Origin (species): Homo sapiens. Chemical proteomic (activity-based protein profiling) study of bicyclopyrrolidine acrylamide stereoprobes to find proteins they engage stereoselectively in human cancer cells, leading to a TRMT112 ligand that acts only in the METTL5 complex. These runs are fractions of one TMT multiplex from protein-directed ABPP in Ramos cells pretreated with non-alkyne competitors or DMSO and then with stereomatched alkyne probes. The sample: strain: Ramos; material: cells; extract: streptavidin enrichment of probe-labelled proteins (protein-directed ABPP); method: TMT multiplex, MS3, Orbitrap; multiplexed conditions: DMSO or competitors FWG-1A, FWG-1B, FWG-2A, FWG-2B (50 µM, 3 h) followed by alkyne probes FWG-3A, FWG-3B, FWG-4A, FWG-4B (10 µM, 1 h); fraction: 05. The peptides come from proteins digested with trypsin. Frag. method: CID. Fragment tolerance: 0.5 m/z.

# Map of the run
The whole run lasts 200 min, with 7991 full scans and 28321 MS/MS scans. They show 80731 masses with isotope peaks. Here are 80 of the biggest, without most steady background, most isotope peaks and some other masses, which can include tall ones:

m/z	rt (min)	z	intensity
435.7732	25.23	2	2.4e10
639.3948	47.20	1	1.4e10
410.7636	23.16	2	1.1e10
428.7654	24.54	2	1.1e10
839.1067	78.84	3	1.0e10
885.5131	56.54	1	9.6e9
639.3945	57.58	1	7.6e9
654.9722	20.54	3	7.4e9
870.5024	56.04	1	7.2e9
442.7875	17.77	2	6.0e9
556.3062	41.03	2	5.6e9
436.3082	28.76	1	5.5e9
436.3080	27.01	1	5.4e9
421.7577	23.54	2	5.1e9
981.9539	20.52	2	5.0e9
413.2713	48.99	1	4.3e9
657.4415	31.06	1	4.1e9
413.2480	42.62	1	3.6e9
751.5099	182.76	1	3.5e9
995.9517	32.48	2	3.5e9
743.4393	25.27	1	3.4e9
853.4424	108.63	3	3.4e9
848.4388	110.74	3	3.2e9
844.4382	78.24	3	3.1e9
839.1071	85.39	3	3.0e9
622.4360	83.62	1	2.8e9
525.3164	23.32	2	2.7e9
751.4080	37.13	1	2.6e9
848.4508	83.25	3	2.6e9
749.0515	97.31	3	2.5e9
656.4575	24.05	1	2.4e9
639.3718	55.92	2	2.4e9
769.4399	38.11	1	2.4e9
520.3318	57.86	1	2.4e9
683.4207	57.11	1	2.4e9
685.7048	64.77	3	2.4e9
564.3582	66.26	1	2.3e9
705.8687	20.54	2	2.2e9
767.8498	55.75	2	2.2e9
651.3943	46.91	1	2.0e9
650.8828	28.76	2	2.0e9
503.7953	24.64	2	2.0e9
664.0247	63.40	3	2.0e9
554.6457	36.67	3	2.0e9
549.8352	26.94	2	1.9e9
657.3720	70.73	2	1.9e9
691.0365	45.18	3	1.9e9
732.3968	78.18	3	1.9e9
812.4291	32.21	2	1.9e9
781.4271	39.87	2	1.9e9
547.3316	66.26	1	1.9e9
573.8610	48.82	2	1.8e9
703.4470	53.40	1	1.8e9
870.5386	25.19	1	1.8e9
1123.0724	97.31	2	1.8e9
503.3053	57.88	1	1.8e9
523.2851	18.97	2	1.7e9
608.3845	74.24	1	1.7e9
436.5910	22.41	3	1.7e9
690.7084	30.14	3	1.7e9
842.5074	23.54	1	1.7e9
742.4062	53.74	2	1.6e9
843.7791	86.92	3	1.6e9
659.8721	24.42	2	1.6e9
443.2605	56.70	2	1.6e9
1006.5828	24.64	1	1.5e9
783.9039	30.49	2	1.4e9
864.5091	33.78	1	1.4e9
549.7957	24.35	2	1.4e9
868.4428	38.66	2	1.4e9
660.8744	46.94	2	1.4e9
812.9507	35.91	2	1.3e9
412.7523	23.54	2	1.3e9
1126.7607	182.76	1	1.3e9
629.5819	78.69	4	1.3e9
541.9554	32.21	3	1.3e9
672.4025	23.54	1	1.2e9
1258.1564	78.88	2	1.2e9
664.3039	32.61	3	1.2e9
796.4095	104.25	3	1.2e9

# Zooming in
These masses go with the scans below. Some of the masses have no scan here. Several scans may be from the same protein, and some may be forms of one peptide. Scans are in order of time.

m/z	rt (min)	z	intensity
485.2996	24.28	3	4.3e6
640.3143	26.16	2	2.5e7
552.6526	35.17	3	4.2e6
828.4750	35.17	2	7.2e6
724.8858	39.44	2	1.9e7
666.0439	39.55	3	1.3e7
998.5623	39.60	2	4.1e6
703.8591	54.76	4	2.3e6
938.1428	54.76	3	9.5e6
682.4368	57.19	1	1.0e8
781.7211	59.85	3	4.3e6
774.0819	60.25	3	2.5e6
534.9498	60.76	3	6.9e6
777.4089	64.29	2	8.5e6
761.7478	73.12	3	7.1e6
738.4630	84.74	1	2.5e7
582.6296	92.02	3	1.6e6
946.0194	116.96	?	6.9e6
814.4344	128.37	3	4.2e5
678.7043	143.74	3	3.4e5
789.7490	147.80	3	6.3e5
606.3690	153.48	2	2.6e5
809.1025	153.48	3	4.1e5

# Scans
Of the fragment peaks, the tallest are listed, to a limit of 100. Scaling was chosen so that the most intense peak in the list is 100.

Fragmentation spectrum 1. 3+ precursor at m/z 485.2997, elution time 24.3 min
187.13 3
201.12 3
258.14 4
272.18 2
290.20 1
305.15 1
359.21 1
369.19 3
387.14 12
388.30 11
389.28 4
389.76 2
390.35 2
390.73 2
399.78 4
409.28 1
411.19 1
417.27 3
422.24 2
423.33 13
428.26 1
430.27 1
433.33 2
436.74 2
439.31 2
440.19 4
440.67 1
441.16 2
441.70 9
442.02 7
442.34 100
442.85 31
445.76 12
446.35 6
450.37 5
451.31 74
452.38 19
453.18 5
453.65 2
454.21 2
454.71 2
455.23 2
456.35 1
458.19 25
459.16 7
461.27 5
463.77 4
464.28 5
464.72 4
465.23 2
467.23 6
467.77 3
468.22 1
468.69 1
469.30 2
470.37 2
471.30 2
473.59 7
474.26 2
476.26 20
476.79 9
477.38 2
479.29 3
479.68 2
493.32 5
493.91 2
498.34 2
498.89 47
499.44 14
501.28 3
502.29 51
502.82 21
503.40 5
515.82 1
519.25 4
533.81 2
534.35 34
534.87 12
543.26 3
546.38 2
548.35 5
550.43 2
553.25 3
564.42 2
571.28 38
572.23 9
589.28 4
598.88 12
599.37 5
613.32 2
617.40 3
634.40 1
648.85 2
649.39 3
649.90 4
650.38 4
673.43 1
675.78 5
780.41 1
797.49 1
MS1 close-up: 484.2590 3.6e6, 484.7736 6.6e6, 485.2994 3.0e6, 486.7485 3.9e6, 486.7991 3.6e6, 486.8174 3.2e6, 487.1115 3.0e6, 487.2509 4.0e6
Candidate sequences:
#1 DAAEAIK(+304.21)K(+304.21)	99%
Source protein: Isocitrate dehydrogenase [NADP] cytoplasmic (IDH1, O75874)
Peak labels: 187.13: b_2; 258.14: b_3; 387.14: b_4; 423.33: y_6^3; 442.34: y_2^2; 451.31: y_1; 452.38: y_1 M+1; 458.19: b_5; 459.16: b_5 M+1; 498.89: y_3^2; 502.29: b_7^2; 534.35: y_4^2; 571.28: b_6; 572.23: b_6 M+1; 598.88: y_5^2

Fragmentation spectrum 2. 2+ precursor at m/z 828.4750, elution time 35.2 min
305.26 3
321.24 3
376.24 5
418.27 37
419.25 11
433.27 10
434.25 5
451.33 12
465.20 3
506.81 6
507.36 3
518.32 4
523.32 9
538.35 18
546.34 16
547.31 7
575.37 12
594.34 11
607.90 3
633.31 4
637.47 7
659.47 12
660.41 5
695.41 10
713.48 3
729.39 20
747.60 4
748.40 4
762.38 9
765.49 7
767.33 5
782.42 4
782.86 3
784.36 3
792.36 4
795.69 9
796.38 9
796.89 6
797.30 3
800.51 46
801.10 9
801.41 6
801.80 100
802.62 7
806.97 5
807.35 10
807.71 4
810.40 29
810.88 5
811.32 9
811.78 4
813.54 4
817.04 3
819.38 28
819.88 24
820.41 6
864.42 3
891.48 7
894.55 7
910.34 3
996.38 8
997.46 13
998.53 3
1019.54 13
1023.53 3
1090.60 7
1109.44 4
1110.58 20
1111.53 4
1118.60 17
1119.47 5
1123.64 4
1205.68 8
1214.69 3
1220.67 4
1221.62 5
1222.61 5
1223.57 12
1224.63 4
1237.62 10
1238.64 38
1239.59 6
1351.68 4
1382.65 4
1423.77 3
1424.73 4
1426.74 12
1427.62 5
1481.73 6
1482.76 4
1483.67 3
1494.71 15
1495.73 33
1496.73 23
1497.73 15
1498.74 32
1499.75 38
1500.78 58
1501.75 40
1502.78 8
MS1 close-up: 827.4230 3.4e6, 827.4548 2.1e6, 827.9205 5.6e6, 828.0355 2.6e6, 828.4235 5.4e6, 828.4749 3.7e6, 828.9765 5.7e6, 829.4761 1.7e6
Candidate sequences:
#1 (+304.21)-LQSEEQVSK(+304.21)	99%
Source protein: F-BAR domain only protein 1 (FCHO1, O14526)
Peak labels: 418.27: b_1; 419.25: b_1 M+1; 433.27: y_1-H2O; 451.33: y_1; 518.32: a_2; 538.35: y_2; 546.34: b_2; 547.31: b_2 M+1; 633.31: b_3; 637.47: y_3; 762.38: b_4; 765.49: y_4; 819.38: prec-H2O^2; 891.48: b_5; 894.55: y_5; 1019.54: b_6; 1023.53: y_6; 1090.60: a_7; 1110.58: y_7; 1111.53: y_7 M+1; 1118.60: b_7; 1119.47: b_7 M+1; 1205.68: b_8; 1220.67: y_8-H2O; 1221.62: y_8-NH3; 1238.64: y_8; 1239.59: y_8 M+1

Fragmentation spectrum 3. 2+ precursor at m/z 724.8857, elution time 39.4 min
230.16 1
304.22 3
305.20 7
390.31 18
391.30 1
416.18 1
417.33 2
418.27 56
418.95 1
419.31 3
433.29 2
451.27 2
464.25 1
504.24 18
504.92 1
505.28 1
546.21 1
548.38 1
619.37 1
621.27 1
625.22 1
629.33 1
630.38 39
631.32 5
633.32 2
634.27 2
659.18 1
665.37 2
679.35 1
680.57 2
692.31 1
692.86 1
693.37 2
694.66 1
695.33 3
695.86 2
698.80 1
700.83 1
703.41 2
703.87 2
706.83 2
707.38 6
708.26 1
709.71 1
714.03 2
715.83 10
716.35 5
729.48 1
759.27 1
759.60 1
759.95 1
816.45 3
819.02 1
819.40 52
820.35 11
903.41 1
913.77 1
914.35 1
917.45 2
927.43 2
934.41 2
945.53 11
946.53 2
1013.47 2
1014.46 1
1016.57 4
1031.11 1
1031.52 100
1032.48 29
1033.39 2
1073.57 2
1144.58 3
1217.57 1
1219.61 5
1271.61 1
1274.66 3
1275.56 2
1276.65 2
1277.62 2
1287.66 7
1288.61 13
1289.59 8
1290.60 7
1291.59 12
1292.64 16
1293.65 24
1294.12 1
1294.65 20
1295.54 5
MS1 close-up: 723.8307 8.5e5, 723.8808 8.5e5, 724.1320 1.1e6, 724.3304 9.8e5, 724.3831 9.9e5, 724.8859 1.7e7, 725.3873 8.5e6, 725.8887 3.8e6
Candidate sequences:
#1 (+304.21)-LPDVSEAGGSGR	99%
Source protein: F-BAR domain only protein 1 (FCHO1, O14526)
Peak labels: 390.31: a_1; 418.27: b_1; 433.29: y_5; 504.24: y_6; 630.38: b_3; 631.32: b_3 M+1; 633.32: y_7; 703.41: y_8-NH3; 715.83: prec-H2O^2; 816.45: b_5; 819.40: y_9; 820.35: y_9 M+1; 945.53: b_6; 946.53: b_6 M+1; 1016.57: b_7; 1031.52: y_11; 1032.48: y_11 M+1; 1274.66: b_11; 1275.56: b_11 M+1

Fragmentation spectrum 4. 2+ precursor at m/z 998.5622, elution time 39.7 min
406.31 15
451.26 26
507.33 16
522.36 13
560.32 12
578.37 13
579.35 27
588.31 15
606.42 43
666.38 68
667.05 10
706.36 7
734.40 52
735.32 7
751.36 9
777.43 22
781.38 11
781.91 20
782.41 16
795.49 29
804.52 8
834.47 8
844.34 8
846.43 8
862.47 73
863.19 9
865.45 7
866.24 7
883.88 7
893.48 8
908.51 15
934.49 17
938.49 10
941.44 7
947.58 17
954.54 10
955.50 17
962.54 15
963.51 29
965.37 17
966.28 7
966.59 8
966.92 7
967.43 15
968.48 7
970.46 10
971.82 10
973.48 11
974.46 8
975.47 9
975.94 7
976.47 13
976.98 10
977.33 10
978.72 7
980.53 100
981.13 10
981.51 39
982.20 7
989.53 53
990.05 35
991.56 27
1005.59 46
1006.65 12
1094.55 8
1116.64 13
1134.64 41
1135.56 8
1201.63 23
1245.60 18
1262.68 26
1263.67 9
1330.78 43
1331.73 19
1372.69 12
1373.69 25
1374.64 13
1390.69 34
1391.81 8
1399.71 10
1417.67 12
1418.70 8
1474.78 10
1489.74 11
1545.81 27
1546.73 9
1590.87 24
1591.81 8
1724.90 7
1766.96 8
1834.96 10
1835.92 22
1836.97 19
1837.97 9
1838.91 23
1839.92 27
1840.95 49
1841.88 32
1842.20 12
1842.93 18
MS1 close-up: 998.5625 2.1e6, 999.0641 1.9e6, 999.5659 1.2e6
Candidate sequences:
#1 (+304.21)-TTVQQEPLESGAK(+304.21)	99%
Source protein: YLP motif-containing protein 1 (YLPM1, P49750)
Peak labels: 406.31: b_1; 451.26: y_1; 507.33: b_2; 522.36: y_2; 578.37: a_3; 579.35: y_3; 588.31: b_3-H2O; 606.42: b_3; 666.38: y_4; 706.36: a_4; 734.40: b_4; 735.32: b_4 M+1; 777.43: y_5-H2O; 795.49: y_5; 834.47: a_5; 844.34: b_5-H2O; 862.47: b_5; 908.51: y_6; 963.51: a_6; 973.48: b_6-H2O; 974.46: b_6-H2O M+1; 989.53: prec-H2O^2; 991.56: b_6; 1005.59: y_7; 1006.65: y_7 M+1; 1116.64: y_8-H2O; 1134.64: y_8; 1135.56: y_8 M+1; 1201.63: b_8; 1262.68: y_9; 1263.67: y_9 M+1; 1330.78: b_9; 1331.73: b_9 M+1; 1372.69: y_10-H2O; 1373.69: y_10-NH3; 1374.64: y_10-NH3 M+1; 1390.69: y_10; 1391.81: y_10 M+1; 1399.71: b_10-H2O; 1417.67: b_10; 1418.70: b_10 M+1; 1474.78: b_11; 1489.74: y_11; 1545.81: b_12; 1546.73: b_12 M+1; 1590.87: y_12; 1591.81: y_12 M+1

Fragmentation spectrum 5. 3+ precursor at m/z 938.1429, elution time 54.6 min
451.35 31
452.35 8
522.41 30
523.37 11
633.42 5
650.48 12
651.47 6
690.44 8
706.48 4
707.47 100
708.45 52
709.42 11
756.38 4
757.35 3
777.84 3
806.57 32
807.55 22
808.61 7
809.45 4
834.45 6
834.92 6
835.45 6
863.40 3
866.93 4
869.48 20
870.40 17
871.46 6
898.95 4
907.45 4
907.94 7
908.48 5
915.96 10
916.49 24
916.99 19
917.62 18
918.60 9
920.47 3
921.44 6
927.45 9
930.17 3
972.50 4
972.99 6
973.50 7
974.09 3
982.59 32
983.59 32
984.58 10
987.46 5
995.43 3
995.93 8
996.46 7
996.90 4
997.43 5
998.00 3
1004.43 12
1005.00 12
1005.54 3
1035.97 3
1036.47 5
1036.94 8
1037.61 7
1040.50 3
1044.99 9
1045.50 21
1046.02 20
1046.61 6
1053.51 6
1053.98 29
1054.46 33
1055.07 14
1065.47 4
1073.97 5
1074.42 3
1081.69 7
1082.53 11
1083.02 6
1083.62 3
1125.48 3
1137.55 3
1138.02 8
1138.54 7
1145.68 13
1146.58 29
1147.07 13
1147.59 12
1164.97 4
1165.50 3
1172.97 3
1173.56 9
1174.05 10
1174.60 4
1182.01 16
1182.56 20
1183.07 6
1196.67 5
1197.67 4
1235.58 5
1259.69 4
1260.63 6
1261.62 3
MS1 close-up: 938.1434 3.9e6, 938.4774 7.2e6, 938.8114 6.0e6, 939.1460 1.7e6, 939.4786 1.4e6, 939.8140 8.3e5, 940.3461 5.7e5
Candidate sequences:
#1 TSRPENAIIYNNNEDFQVGQAK(+304.21)	99%
Source protein: Transketolase (TKT, P29401)
Peak labels: 451.35: y_1; 452.35: y_1 M+1; 522.41: y_2; 523.37: y_2 M+1; 633.42: y_3-NH3; 650.48: y_3; 651.47: y_3 M+1; 690.44: y_4-NH3; 707.47: y_4; 708.45: y_4 M+1; 756.38: b_7; 806.57: y_5; 807.55: y_5 M+1; 834.45: y_12^2; 869.48: b_8; 915.96: y_13^2; 972.50: y_14^2; 982.59: b_9; 1004.43: b_17^2; 1053.98: b_18^2; 1081.69: y_7; 1145.68: b_10; 1182.01: b_21^2; 1196.67: y_8; 1197.67: y_8 M+1; 1259.69: b_11

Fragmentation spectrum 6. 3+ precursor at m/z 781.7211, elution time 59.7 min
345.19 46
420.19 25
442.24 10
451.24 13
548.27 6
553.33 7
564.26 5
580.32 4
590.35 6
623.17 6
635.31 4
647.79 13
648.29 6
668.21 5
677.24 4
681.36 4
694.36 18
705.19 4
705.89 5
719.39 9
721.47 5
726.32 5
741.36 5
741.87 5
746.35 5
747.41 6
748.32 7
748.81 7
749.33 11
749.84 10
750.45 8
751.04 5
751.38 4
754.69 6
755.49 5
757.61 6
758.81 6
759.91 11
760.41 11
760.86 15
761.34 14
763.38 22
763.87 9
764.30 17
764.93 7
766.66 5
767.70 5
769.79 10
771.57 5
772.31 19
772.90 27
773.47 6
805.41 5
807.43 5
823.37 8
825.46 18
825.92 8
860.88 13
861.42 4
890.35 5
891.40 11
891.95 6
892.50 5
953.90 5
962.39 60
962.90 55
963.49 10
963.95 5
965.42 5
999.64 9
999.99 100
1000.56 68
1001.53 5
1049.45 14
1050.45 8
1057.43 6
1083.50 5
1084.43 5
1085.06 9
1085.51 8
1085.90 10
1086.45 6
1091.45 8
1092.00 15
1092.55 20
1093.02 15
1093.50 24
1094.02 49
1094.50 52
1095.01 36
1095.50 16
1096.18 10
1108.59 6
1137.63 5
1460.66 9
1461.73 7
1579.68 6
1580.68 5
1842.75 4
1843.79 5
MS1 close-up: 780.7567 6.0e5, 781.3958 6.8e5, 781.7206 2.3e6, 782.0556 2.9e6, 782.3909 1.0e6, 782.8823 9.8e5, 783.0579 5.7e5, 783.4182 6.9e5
Candidate sequences:
#1 (+304.21)-DSGYRPNLSPEEAYDLGR	99%
Source protein: Proteasome subunit beta type-8 (PSMB8, P28062)
Peak labels: 345.19: y_3; 420.19: b_1; 442.24: y_4-H2O or b_5^2; 564.26: b_3; 623.17: y_5; 647.79: b_9^2; 694.36: y_6; 760.86: b_11^2; 805.41: y_7-H2O; 823.37: y_7; 825.46: b_12^2; 860.88: b_13^2; 890.35: y_15^2; 962.39: y_17^2; 999.99: b_15^2; 1049.45: y_9; 1050.45: y_9 M+1; 1085.06: b_17^2; 1094.50: b_7; 1460.66: y_13; 1461.73: y_13 M+1

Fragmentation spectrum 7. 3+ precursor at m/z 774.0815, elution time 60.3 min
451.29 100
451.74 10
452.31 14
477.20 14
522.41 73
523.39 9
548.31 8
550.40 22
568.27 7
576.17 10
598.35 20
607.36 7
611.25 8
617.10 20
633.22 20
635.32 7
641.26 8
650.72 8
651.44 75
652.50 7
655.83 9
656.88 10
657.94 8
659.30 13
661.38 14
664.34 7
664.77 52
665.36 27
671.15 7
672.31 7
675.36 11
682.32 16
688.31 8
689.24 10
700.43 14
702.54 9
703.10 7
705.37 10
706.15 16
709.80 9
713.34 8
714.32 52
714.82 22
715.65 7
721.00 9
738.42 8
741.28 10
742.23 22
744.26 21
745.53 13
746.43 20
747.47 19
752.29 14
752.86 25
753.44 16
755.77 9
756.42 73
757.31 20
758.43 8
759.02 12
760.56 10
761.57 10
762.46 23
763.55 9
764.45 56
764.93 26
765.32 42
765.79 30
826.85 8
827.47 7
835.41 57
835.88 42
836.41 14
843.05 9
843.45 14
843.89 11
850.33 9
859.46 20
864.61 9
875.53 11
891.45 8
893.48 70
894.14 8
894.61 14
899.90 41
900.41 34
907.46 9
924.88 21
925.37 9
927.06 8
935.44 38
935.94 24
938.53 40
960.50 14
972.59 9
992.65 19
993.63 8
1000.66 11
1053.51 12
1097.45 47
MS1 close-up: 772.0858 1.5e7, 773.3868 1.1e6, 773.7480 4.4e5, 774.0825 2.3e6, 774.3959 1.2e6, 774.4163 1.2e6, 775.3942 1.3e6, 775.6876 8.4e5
Candidate sequences:
#1 DVDAAYM(+15.99)NK(+304.21)VELEAK(+304.21)	99%
Source protein: Keratin, type II cytoskeletal 5 (KRT5, P13647) (or a close relative), a common contaminant
Peak labels: 451.29: y_1; 522.41: y_2; 523.39: y_2 M+1; 607.36: a_6; 635.32: b_6; 651.44: y_3; 652.50: y_3 M+1; 664.77: b_9^2 or y_12^3; 714.32: b_10^2; 746.43: y_4-H2O; 764.45: y_4; 835.41: b_12^2; 843.45: y_9^2; 875.53: y_5-H2O; 893.48: y_5; 899.90: b_13^2; 935.44: b_14^2; 960.50: y_11^2; 992.65: y_6; 993.63: y_6 M+1

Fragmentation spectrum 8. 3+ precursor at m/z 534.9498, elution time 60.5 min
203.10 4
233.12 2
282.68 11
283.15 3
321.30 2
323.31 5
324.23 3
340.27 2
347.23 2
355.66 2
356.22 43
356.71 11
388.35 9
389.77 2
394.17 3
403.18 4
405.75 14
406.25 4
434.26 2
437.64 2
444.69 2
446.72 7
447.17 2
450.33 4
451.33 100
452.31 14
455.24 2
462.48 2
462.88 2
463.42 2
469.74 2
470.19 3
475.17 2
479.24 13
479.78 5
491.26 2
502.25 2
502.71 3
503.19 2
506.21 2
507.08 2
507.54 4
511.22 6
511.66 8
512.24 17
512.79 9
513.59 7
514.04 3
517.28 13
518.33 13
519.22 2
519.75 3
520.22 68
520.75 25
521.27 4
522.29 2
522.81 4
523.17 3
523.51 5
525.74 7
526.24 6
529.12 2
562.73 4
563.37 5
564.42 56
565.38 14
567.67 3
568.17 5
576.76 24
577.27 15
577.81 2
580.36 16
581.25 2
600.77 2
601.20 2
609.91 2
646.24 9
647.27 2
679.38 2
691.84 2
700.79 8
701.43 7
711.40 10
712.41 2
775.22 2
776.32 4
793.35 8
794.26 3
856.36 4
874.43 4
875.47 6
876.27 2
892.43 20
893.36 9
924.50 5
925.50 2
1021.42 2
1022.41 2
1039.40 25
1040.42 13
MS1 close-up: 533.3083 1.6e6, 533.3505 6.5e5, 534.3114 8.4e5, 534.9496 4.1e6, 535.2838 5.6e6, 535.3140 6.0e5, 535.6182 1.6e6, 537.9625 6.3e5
Candidate sequences:
#1 TTAENEFVM(+15.99)LK(+304.21)	99%
Source protein: Keratin, type II cytoskeletal 5 (KRT5, P13647) (or a close relative), a common contaminant
Peak labels: 203.10: b_2; 282.68: y_2^2; 356.22: y_3^2; 388.35: b_7-H2O^2; 403.18: b_4; 405.75: y_4^2; 434.26: y_1-NH3; 446.72: b_8^2; 451.33: y_1; 452.31: y_1 M+1; 479.24: y_5^2; 517.28: b_5; 520.22: b_9^2; 564.42: y_2; 565.38: y_2 M+1; 576.76: b_10^2; 646.24: b_6; 647.27: b_6 M+1; 711.40: y_3; 712.41: y_3 M+1; 793.35: b_7; 794.26: b_7 M+1; 874.43: b_8-H2O; 892.43: b_8; 893.36: b_8 M+1; 1039.40: b_9; 1040.42: b_9 M+1

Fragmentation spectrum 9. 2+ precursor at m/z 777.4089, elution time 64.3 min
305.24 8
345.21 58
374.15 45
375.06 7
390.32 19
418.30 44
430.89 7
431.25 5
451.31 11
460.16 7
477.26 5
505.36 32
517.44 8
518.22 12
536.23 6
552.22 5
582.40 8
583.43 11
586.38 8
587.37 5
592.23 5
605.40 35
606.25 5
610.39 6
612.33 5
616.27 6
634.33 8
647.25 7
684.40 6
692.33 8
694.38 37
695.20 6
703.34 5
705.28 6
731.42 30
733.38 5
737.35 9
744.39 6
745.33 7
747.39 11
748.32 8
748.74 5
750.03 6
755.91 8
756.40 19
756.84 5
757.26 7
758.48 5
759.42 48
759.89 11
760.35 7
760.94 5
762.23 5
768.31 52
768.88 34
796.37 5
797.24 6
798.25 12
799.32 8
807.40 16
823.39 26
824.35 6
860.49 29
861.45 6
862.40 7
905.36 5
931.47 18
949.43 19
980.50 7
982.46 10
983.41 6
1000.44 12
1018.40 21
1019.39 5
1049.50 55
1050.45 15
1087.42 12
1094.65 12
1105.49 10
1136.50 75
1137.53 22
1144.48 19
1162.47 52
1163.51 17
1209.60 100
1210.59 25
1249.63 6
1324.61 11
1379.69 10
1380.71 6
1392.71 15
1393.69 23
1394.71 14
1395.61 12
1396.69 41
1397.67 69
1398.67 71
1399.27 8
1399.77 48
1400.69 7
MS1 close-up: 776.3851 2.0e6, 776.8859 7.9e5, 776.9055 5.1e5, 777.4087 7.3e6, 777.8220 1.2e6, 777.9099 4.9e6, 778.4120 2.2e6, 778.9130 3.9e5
Relative to scan 6, the neutral mass is about 789.34 Da lighter. Shared peaks include that scan's y_3, y_6, y_7 and y_9.
Candidate sequences:
#1 (+304.21)-LSPEEAYDLGR	99%
Source protein: Proteasome subunit beta type-8 (PSMB8, P28062)
Peak labels: 345.21: y_3; 390.32: a_1; 418.30: b_1; 460.16: y_4; 505.36: b_2; 694.38: y_6; 695.20: y_6 M+1; 703.34: a_4; 731.42: b_4; 768.31: prec-H2O^2; 823.39: y_7; 824.35: y_7 M+1; 860.49: b_5; 861.45: b_5 M+1; 931.47: b_6; 1049.50: y_9; 1050.45: y_9 M+1; 1094.65: b_7; 1136.50: y_10; 1137.53: y_10 M+1; 1209.60: b_8; 1210.59: b_8 M+1; 1379.69: b_10; 1380.71: b_10 M+1

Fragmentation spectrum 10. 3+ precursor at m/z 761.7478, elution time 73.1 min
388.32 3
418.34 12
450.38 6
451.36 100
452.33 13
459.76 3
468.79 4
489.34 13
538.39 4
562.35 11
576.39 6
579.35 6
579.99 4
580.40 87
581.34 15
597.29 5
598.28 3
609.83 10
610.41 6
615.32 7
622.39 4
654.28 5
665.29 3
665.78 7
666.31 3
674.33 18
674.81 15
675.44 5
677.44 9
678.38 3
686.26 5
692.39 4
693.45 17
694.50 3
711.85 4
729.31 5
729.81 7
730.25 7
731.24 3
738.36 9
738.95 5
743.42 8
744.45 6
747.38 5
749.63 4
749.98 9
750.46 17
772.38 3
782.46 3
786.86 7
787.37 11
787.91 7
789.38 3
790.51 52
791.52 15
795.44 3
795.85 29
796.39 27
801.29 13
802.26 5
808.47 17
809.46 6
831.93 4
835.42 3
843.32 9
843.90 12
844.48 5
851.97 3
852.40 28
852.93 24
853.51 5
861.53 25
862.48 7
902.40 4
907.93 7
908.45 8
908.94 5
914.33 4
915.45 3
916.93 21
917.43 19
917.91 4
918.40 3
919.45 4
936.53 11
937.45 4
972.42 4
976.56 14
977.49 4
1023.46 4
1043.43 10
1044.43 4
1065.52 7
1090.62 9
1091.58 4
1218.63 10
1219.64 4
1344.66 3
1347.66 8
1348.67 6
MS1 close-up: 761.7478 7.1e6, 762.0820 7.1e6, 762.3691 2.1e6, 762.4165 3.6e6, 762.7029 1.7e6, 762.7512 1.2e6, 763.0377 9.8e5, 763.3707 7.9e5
Candidate sequences:
#1 (+304.21)-LASTIADNQEQDLEK(+304.21)	99%
Source protein: Sperm-associated antigen 5 (SPAG5, Q96R06)
Peak labels: 418.34: b_1; 451.36: y_1; 452.33: y_1 M+1; 489.34: b_2; 562.35: y_2-H2O; 576.39: b_3; 580.40: y_2; 581.34: y_2 M+1; 597.29: y_7^2; 609.83: b_9^2; 674.33: b_10^2; 677.44: b_4; 678.38: b_4 M+1; 693.45: y_3; 694.50: y_3 M+1; 711.85: y_9^2; 738.36: b_11^2 or y_10-H2O^2; 747.38: y_10^2; 790.51: b_5; 791.52: b_5 M+1; 795.85: b_12^2; 808.47: y_4; 809.46: y_4 M+1; 852.40: b_13^2; 861.53: b_6; 862.48: b_6 M+1; 916.93: b_14^2; 936.53: y_5; 937.45: y_5 M+1; 976.56: b_7; 977.49: b_7 M+1; 1065.52: y_6; 1090.62: b_8; 1091.58: b_8 M+1; 1218.63: b_9; 1219.64: b_9 M+1; 1347.66: b_10; 1348.67: b_10 M+1

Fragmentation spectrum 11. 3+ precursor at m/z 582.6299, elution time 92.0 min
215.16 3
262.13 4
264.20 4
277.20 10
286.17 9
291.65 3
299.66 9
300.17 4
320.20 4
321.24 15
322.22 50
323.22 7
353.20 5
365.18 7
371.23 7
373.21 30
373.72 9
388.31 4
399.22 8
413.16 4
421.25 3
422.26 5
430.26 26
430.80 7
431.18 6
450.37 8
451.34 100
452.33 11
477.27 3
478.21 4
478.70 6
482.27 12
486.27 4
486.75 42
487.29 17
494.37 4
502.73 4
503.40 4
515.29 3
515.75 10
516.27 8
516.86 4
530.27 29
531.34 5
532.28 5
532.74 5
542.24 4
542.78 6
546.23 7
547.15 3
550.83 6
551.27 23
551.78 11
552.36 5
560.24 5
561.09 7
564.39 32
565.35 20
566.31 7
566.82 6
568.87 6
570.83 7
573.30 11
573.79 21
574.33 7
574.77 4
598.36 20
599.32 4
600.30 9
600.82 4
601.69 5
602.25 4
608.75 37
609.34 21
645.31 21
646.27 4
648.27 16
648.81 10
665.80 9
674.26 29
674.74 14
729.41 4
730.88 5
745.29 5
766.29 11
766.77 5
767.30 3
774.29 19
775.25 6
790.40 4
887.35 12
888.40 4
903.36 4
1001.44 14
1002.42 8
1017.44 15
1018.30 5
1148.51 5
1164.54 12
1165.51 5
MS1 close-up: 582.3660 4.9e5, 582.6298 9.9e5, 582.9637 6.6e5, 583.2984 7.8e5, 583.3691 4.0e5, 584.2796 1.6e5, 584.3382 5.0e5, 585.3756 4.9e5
Candidate sequences:
#1 VDALMDEINFM(+15.99)K(+304.21)	99%
Source protein: Keratin, type II cytoskeletal 5 (KRT5, P13647) (or a close relative), a common contaminant
Peak labels: 215.16: b_2; 286.17: b_3; 299.66: y_2^2; 373.21: y_3^2; 399.22: b_4; 430.26: y_4^2; 451.34: y_1; 452.33: y_1 M+1; 486.75: y_5^2; 530.27: b_5; 531.34: b_5 M+1; 551.27: y_6^2; 598.36: y_2; 599.32: y_2 M+1; 608.75: y_7^2; 645.31: b_6; 646.27: b_6 M+1; 648.27: b_11^2; 674.26: y_8^2; 730.88: y_9^2; 766.29: y_10^2; 774.29: b_7; 775.25: b_7 M+1; 887.35: b_8; 888.40: b_8 M+1; 1001.44: b_9; 1002.42: b_9 M+1; 1148.51: b_10

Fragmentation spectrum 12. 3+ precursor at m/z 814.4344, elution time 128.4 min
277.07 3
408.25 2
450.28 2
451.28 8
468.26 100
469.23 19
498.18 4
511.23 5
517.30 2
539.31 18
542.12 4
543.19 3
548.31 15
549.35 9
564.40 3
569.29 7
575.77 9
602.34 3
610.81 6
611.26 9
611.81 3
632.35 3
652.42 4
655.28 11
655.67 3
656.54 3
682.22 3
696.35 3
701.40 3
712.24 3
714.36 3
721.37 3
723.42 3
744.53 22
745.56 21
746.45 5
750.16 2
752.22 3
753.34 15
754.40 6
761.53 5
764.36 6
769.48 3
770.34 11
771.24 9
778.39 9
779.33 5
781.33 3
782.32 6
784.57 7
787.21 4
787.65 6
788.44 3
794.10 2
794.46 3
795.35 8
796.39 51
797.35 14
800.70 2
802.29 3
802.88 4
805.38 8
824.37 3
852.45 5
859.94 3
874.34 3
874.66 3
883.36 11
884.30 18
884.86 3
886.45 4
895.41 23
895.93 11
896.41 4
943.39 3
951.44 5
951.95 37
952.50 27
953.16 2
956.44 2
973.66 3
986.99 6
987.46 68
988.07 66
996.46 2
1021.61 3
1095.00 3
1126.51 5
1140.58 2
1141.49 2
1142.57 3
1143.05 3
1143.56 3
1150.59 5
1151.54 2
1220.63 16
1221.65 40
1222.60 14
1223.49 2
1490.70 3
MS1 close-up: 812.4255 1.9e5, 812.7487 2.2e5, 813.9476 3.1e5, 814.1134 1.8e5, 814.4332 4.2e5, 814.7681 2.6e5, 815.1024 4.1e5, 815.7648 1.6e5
Candidate sequences:
#1 (+304.21)-LVDELM(+15.99)EAPGDVEALAPPVR	99%
Source protein: Adhesion G protein-coupled receptor E5 (ADGRE5, P48960)
Peak labels: 450.28: y_4-H2O; 451.28: y_4-NH3; 468.26: y_4; 469.23: y_4 M+1; 517.30: b_2; 539.31: y_5; 575.77: b_7^2; 610.81: y_12^2; 632.35: b_3; 652.42: y_6; 723.42: y_7; 761.53: b_4; 784.57: y_15^2; 795.35: b_12^2; 852.45: y_8; 859.94: b_13^2; 895.41: b_14^2; 951.95: b_15^2; 987.46: b_16^2; 1021.61: b_6; 1150.59: b_7; 1151.54: b_7 M+1; 1220.63: y_12; 1221.65: b_8; 1222.60: b_8 M+1; 1490.70: b_11

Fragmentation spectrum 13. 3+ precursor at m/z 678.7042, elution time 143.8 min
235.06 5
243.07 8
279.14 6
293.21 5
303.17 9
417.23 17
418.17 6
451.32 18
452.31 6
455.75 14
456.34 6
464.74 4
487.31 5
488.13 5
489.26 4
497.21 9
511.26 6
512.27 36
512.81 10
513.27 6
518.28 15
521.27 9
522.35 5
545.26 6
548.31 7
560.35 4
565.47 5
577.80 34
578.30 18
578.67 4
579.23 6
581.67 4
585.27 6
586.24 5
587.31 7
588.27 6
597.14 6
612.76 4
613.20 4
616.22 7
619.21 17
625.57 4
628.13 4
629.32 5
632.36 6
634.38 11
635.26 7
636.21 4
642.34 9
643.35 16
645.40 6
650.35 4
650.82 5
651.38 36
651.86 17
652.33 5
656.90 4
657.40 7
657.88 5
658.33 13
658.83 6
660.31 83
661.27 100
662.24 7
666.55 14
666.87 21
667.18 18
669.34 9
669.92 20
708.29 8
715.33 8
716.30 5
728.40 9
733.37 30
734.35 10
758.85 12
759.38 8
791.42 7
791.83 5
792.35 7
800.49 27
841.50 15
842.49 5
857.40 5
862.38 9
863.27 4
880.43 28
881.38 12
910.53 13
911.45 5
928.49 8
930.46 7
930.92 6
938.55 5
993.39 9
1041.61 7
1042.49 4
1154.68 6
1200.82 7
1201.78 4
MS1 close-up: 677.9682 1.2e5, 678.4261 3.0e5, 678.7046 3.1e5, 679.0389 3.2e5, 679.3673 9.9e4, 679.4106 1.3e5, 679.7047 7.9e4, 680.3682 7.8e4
Candidate sequences:
#1 (+304.21)-LYFISLLM(+15.99)GGTTNQR	99%
Source protein: E3 ubiquitin-protein transferase RMND5A (RMND5A, Q9H871)
Peak labels: 303.17: y_2; 417.23: y_3; 497.21: y_9^2; 518.28: y_4; 577.80: b_7^2; 619.21: y_5; 642.34: b_8-H2O^2; 651.38: b_8^2; 658.33: y_6-H2O; 715.33: y_7-H2O; 728.40: b_3; 733.37: y_7; 734.35: y_7 M+1; 758.85: b_11^2; 841.50: b_4; 842.49: b_4 M+1; 862.38: y_8-H2O; 863.27: y_8-H2O M+1; 880.43: y_8; 881.38: y_8 M+1; 910.53: b_5-H2O; 911.45: b_5-H2O M+1; 928.49: b_5; 930.46: b_14^2; 993.39: y_9; 1041.61: b_6; 1042.49: b_6 M+1; 1154.68: b_7

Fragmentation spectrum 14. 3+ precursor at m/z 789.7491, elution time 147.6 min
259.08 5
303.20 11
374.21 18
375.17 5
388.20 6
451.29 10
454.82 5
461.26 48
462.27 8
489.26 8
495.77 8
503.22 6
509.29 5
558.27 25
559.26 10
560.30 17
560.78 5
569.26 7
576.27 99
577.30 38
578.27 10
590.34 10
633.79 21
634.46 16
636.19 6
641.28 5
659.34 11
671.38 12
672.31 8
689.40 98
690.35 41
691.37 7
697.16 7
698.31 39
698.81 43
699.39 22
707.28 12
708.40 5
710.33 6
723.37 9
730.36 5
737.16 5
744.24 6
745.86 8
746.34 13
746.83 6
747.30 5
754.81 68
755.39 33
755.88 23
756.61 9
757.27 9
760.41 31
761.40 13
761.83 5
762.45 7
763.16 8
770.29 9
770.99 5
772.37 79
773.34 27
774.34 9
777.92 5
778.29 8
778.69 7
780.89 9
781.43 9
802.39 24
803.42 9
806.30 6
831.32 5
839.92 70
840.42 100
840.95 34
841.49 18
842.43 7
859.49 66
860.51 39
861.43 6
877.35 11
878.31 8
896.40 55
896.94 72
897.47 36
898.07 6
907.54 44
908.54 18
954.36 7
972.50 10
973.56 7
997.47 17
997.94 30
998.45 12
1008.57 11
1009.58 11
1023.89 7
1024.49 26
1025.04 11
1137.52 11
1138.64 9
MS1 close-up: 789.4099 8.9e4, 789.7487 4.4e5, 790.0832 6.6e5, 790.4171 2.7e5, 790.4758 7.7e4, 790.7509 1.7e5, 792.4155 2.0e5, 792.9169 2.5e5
Candidate sequences:
#1 (+304.21)-DVAVAFTEEELGLLDSAQR	99%
Source protein: Zinc finger protein 235 (ZNF235, Q14590)
Peak labels: 303.20: y_2; 374.21: y_3; 375.17: y_3 M+1; 461.26: y_4; 462.27: y_4 M+1; 558.27: y_5-H2O; 576.27: y_5; 577.30: y_5 M+1; 590.34: b_3; 633.79: b_9^2; 689.40: y_6 or b_4; 698.81: b_10^2; 745.86: b_11-H2O^2; 754.81: b_11^2; 760.41: b_5; 761.40: b_5 M+1; 802.39: y_7; 803.42: y_7 M+1; 839.92: y_15^2 or b_13^2; 859.49: y_8; 860.51: y_8 M+1; 896.94: b_14^2; 907.54: b_6; 908.54: b_6 M+1; 972.50: y_9; 973.56: y_9 M+1; 997.94: b_16^2; 1008.57: b_7; 1137.52: b_8; 1138.64: b_8 M+1

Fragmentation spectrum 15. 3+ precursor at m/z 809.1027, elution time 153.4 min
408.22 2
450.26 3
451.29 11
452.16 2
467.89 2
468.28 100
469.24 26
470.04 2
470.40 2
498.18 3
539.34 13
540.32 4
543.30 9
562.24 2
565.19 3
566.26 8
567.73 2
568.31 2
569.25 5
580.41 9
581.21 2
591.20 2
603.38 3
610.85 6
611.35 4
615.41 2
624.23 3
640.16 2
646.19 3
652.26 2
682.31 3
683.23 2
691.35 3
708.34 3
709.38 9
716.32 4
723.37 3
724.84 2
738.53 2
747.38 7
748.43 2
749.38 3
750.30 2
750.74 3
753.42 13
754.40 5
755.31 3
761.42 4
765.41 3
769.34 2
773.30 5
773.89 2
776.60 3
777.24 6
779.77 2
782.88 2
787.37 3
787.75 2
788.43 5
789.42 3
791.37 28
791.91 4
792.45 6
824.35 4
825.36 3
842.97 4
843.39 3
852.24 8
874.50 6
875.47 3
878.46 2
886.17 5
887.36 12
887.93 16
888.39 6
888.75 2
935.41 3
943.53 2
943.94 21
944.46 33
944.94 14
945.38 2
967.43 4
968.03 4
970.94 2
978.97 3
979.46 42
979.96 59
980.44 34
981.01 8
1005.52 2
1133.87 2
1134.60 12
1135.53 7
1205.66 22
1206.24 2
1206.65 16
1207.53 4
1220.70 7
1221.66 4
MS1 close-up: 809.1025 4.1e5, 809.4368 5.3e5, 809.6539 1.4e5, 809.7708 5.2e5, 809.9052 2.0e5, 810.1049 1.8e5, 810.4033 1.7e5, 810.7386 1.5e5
Relative to scan 12, this peptide measures about 16.00 Da lighter. Recurring here: that scan's b_4, y_4, y_5, y_7, y_12 and y_12^2. Moved by the same mass, divided by the ion's charge: scan 12's b_6 to 1005.52, b_7 to 1134.60, b_8 to 1205.66, b_16^2 to 979.96.
Candidate sequences:
#1 (+304.21)-LVDELMEAPGDVEALAPPVR	99%
Source protein: Adhesion G protein-coupled receptor E5 (ADGRE5, P48960)
Peak labels: 450.26: y_4-H2O; 451.29: y_4-NH3; 452.16: y_4-NH3 M+1; 468.28: y_4; 469.24: y_4 M+1; 539.34: y_5; 540.32: y_5 M+1; 610.85: y_12^2; 723.37: y_7; 761.42: b_4; 874.50: b_5; 875.47: b_5 M+1; 887.93: b_14^2; 944.46: b_15^2; 979.96: b_16^2; 1005.52: b_6; 1134.60: b_7; 1135.53: b_7 M+1; 1205.66: b_8; 1220.70: y_12; 1221.66: y_12 M+1

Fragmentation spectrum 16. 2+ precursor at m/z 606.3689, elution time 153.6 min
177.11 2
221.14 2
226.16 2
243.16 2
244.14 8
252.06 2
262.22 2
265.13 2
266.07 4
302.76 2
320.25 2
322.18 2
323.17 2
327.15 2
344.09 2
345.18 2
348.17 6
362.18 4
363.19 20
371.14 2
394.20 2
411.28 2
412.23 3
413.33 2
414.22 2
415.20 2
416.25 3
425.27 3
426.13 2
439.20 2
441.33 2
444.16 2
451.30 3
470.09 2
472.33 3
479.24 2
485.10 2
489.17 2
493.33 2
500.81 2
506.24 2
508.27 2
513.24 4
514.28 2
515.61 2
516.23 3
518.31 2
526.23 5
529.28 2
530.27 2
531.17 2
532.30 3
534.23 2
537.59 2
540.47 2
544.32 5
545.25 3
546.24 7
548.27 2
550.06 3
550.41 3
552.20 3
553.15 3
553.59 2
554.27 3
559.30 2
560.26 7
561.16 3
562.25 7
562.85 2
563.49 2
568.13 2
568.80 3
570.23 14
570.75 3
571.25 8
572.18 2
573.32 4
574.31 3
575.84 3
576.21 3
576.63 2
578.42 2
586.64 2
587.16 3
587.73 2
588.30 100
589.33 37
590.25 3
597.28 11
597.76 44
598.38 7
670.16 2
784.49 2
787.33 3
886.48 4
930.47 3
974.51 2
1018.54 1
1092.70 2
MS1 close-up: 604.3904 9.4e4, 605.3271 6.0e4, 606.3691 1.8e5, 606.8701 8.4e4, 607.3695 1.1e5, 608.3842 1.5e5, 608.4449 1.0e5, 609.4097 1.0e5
Candidate sequences: no peptide assigned

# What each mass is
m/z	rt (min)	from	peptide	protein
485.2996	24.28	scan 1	DAAEAIK(+304.21)K(+304.21)	IDH1
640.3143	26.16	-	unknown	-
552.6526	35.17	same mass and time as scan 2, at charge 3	(+304.21)-LQSEEQVSK(+304.21)	FCHO1
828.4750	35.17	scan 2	(+304.21)-LQSEEQVSK(+304.21)	FCHO1
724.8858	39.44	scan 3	(+304.21)-LPDVSEAGGSGR	FCHO1
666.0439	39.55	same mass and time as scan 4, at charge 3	(+304.21)-TTVQQEPLESGAK(+304.21)	YLPM1
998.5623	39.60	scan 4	(+304.21)-TTVQQEPLESGAK(+304.21)	YLPM1
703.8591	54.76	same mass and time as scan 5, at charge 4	TSRPENAIIYNNNEDFQVGQAK(+304.21)	TKT
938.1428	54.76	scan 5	TSRPENAIIYNNNEDFQVGQAK(+304.21)	TKT
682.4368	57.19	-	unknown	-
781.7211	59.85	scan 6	(+304.21)-DSGYRPNLSPEEAYDLGR	PSMB8
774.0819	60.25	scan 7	DVDAAYM(+15.99)NK(+304.21)VELEAK(+304.21)	KRT5 (or a close relative), a contaminant
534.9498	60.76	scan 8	TTAENEFVM(+15.99)LK(+304.21)	KRT5 (or a close relative), a contaminant
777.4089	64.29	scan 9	(+304.21)-LSPEEAYDLGR	PSMB8
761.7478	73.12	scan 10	(+304.21)-LASTIADNQEQDLEK(+304.21)	SPAG5
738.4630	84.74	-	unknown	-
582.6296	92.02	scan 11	VDALMDEINFM(+15.99)K(+304.21)	KRT5 (or a close relative), a contaminant
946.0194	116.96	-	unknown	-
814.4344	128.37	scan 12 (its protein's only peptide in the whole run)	(+304.21)-LVDELM(+15.99)EAPGDVEALAPPVR	ADGRE5 (rests on one peptide)
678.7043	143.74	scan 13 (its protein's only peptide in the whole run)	(+304.21)-LYFISLLM(+15.99)GGTTNQR	RMND5A (rests on one peptide)
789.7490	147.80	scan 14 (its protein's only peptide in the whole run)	(+304.21)-DVAVAFTEEELGLLDSAQR	ZNF235 (rests on one peptide)
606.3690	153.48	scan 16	unknown	-
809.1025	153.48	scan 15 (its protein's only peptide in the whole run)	(+304.21)-LVDELMEAPGDVEALAPPVR	ADGRE5 (rests on one peptide)

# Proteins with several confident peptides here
- Scans 2 and 3: 2 peptides of F-BAR domain only protein 1 (FCHO1, O14526). These scans cover residues 425-433 and 820-831 of its 889 residues.
- Scans 6 and 9: 2 peptides of Proteasome subunit beta type-8 (PSMB8, P28062). These scans cover residues 212-229 of its 276 residues.
- Scans 7, 8 and 11: 3 peptides of Keratin, type II cytoskeletal 5 (KRT5, P13647), a common contaminant. These scans cover residues 266-276 and 278-304 of its 590 residues. 1 of the peptides could also come from a close relative.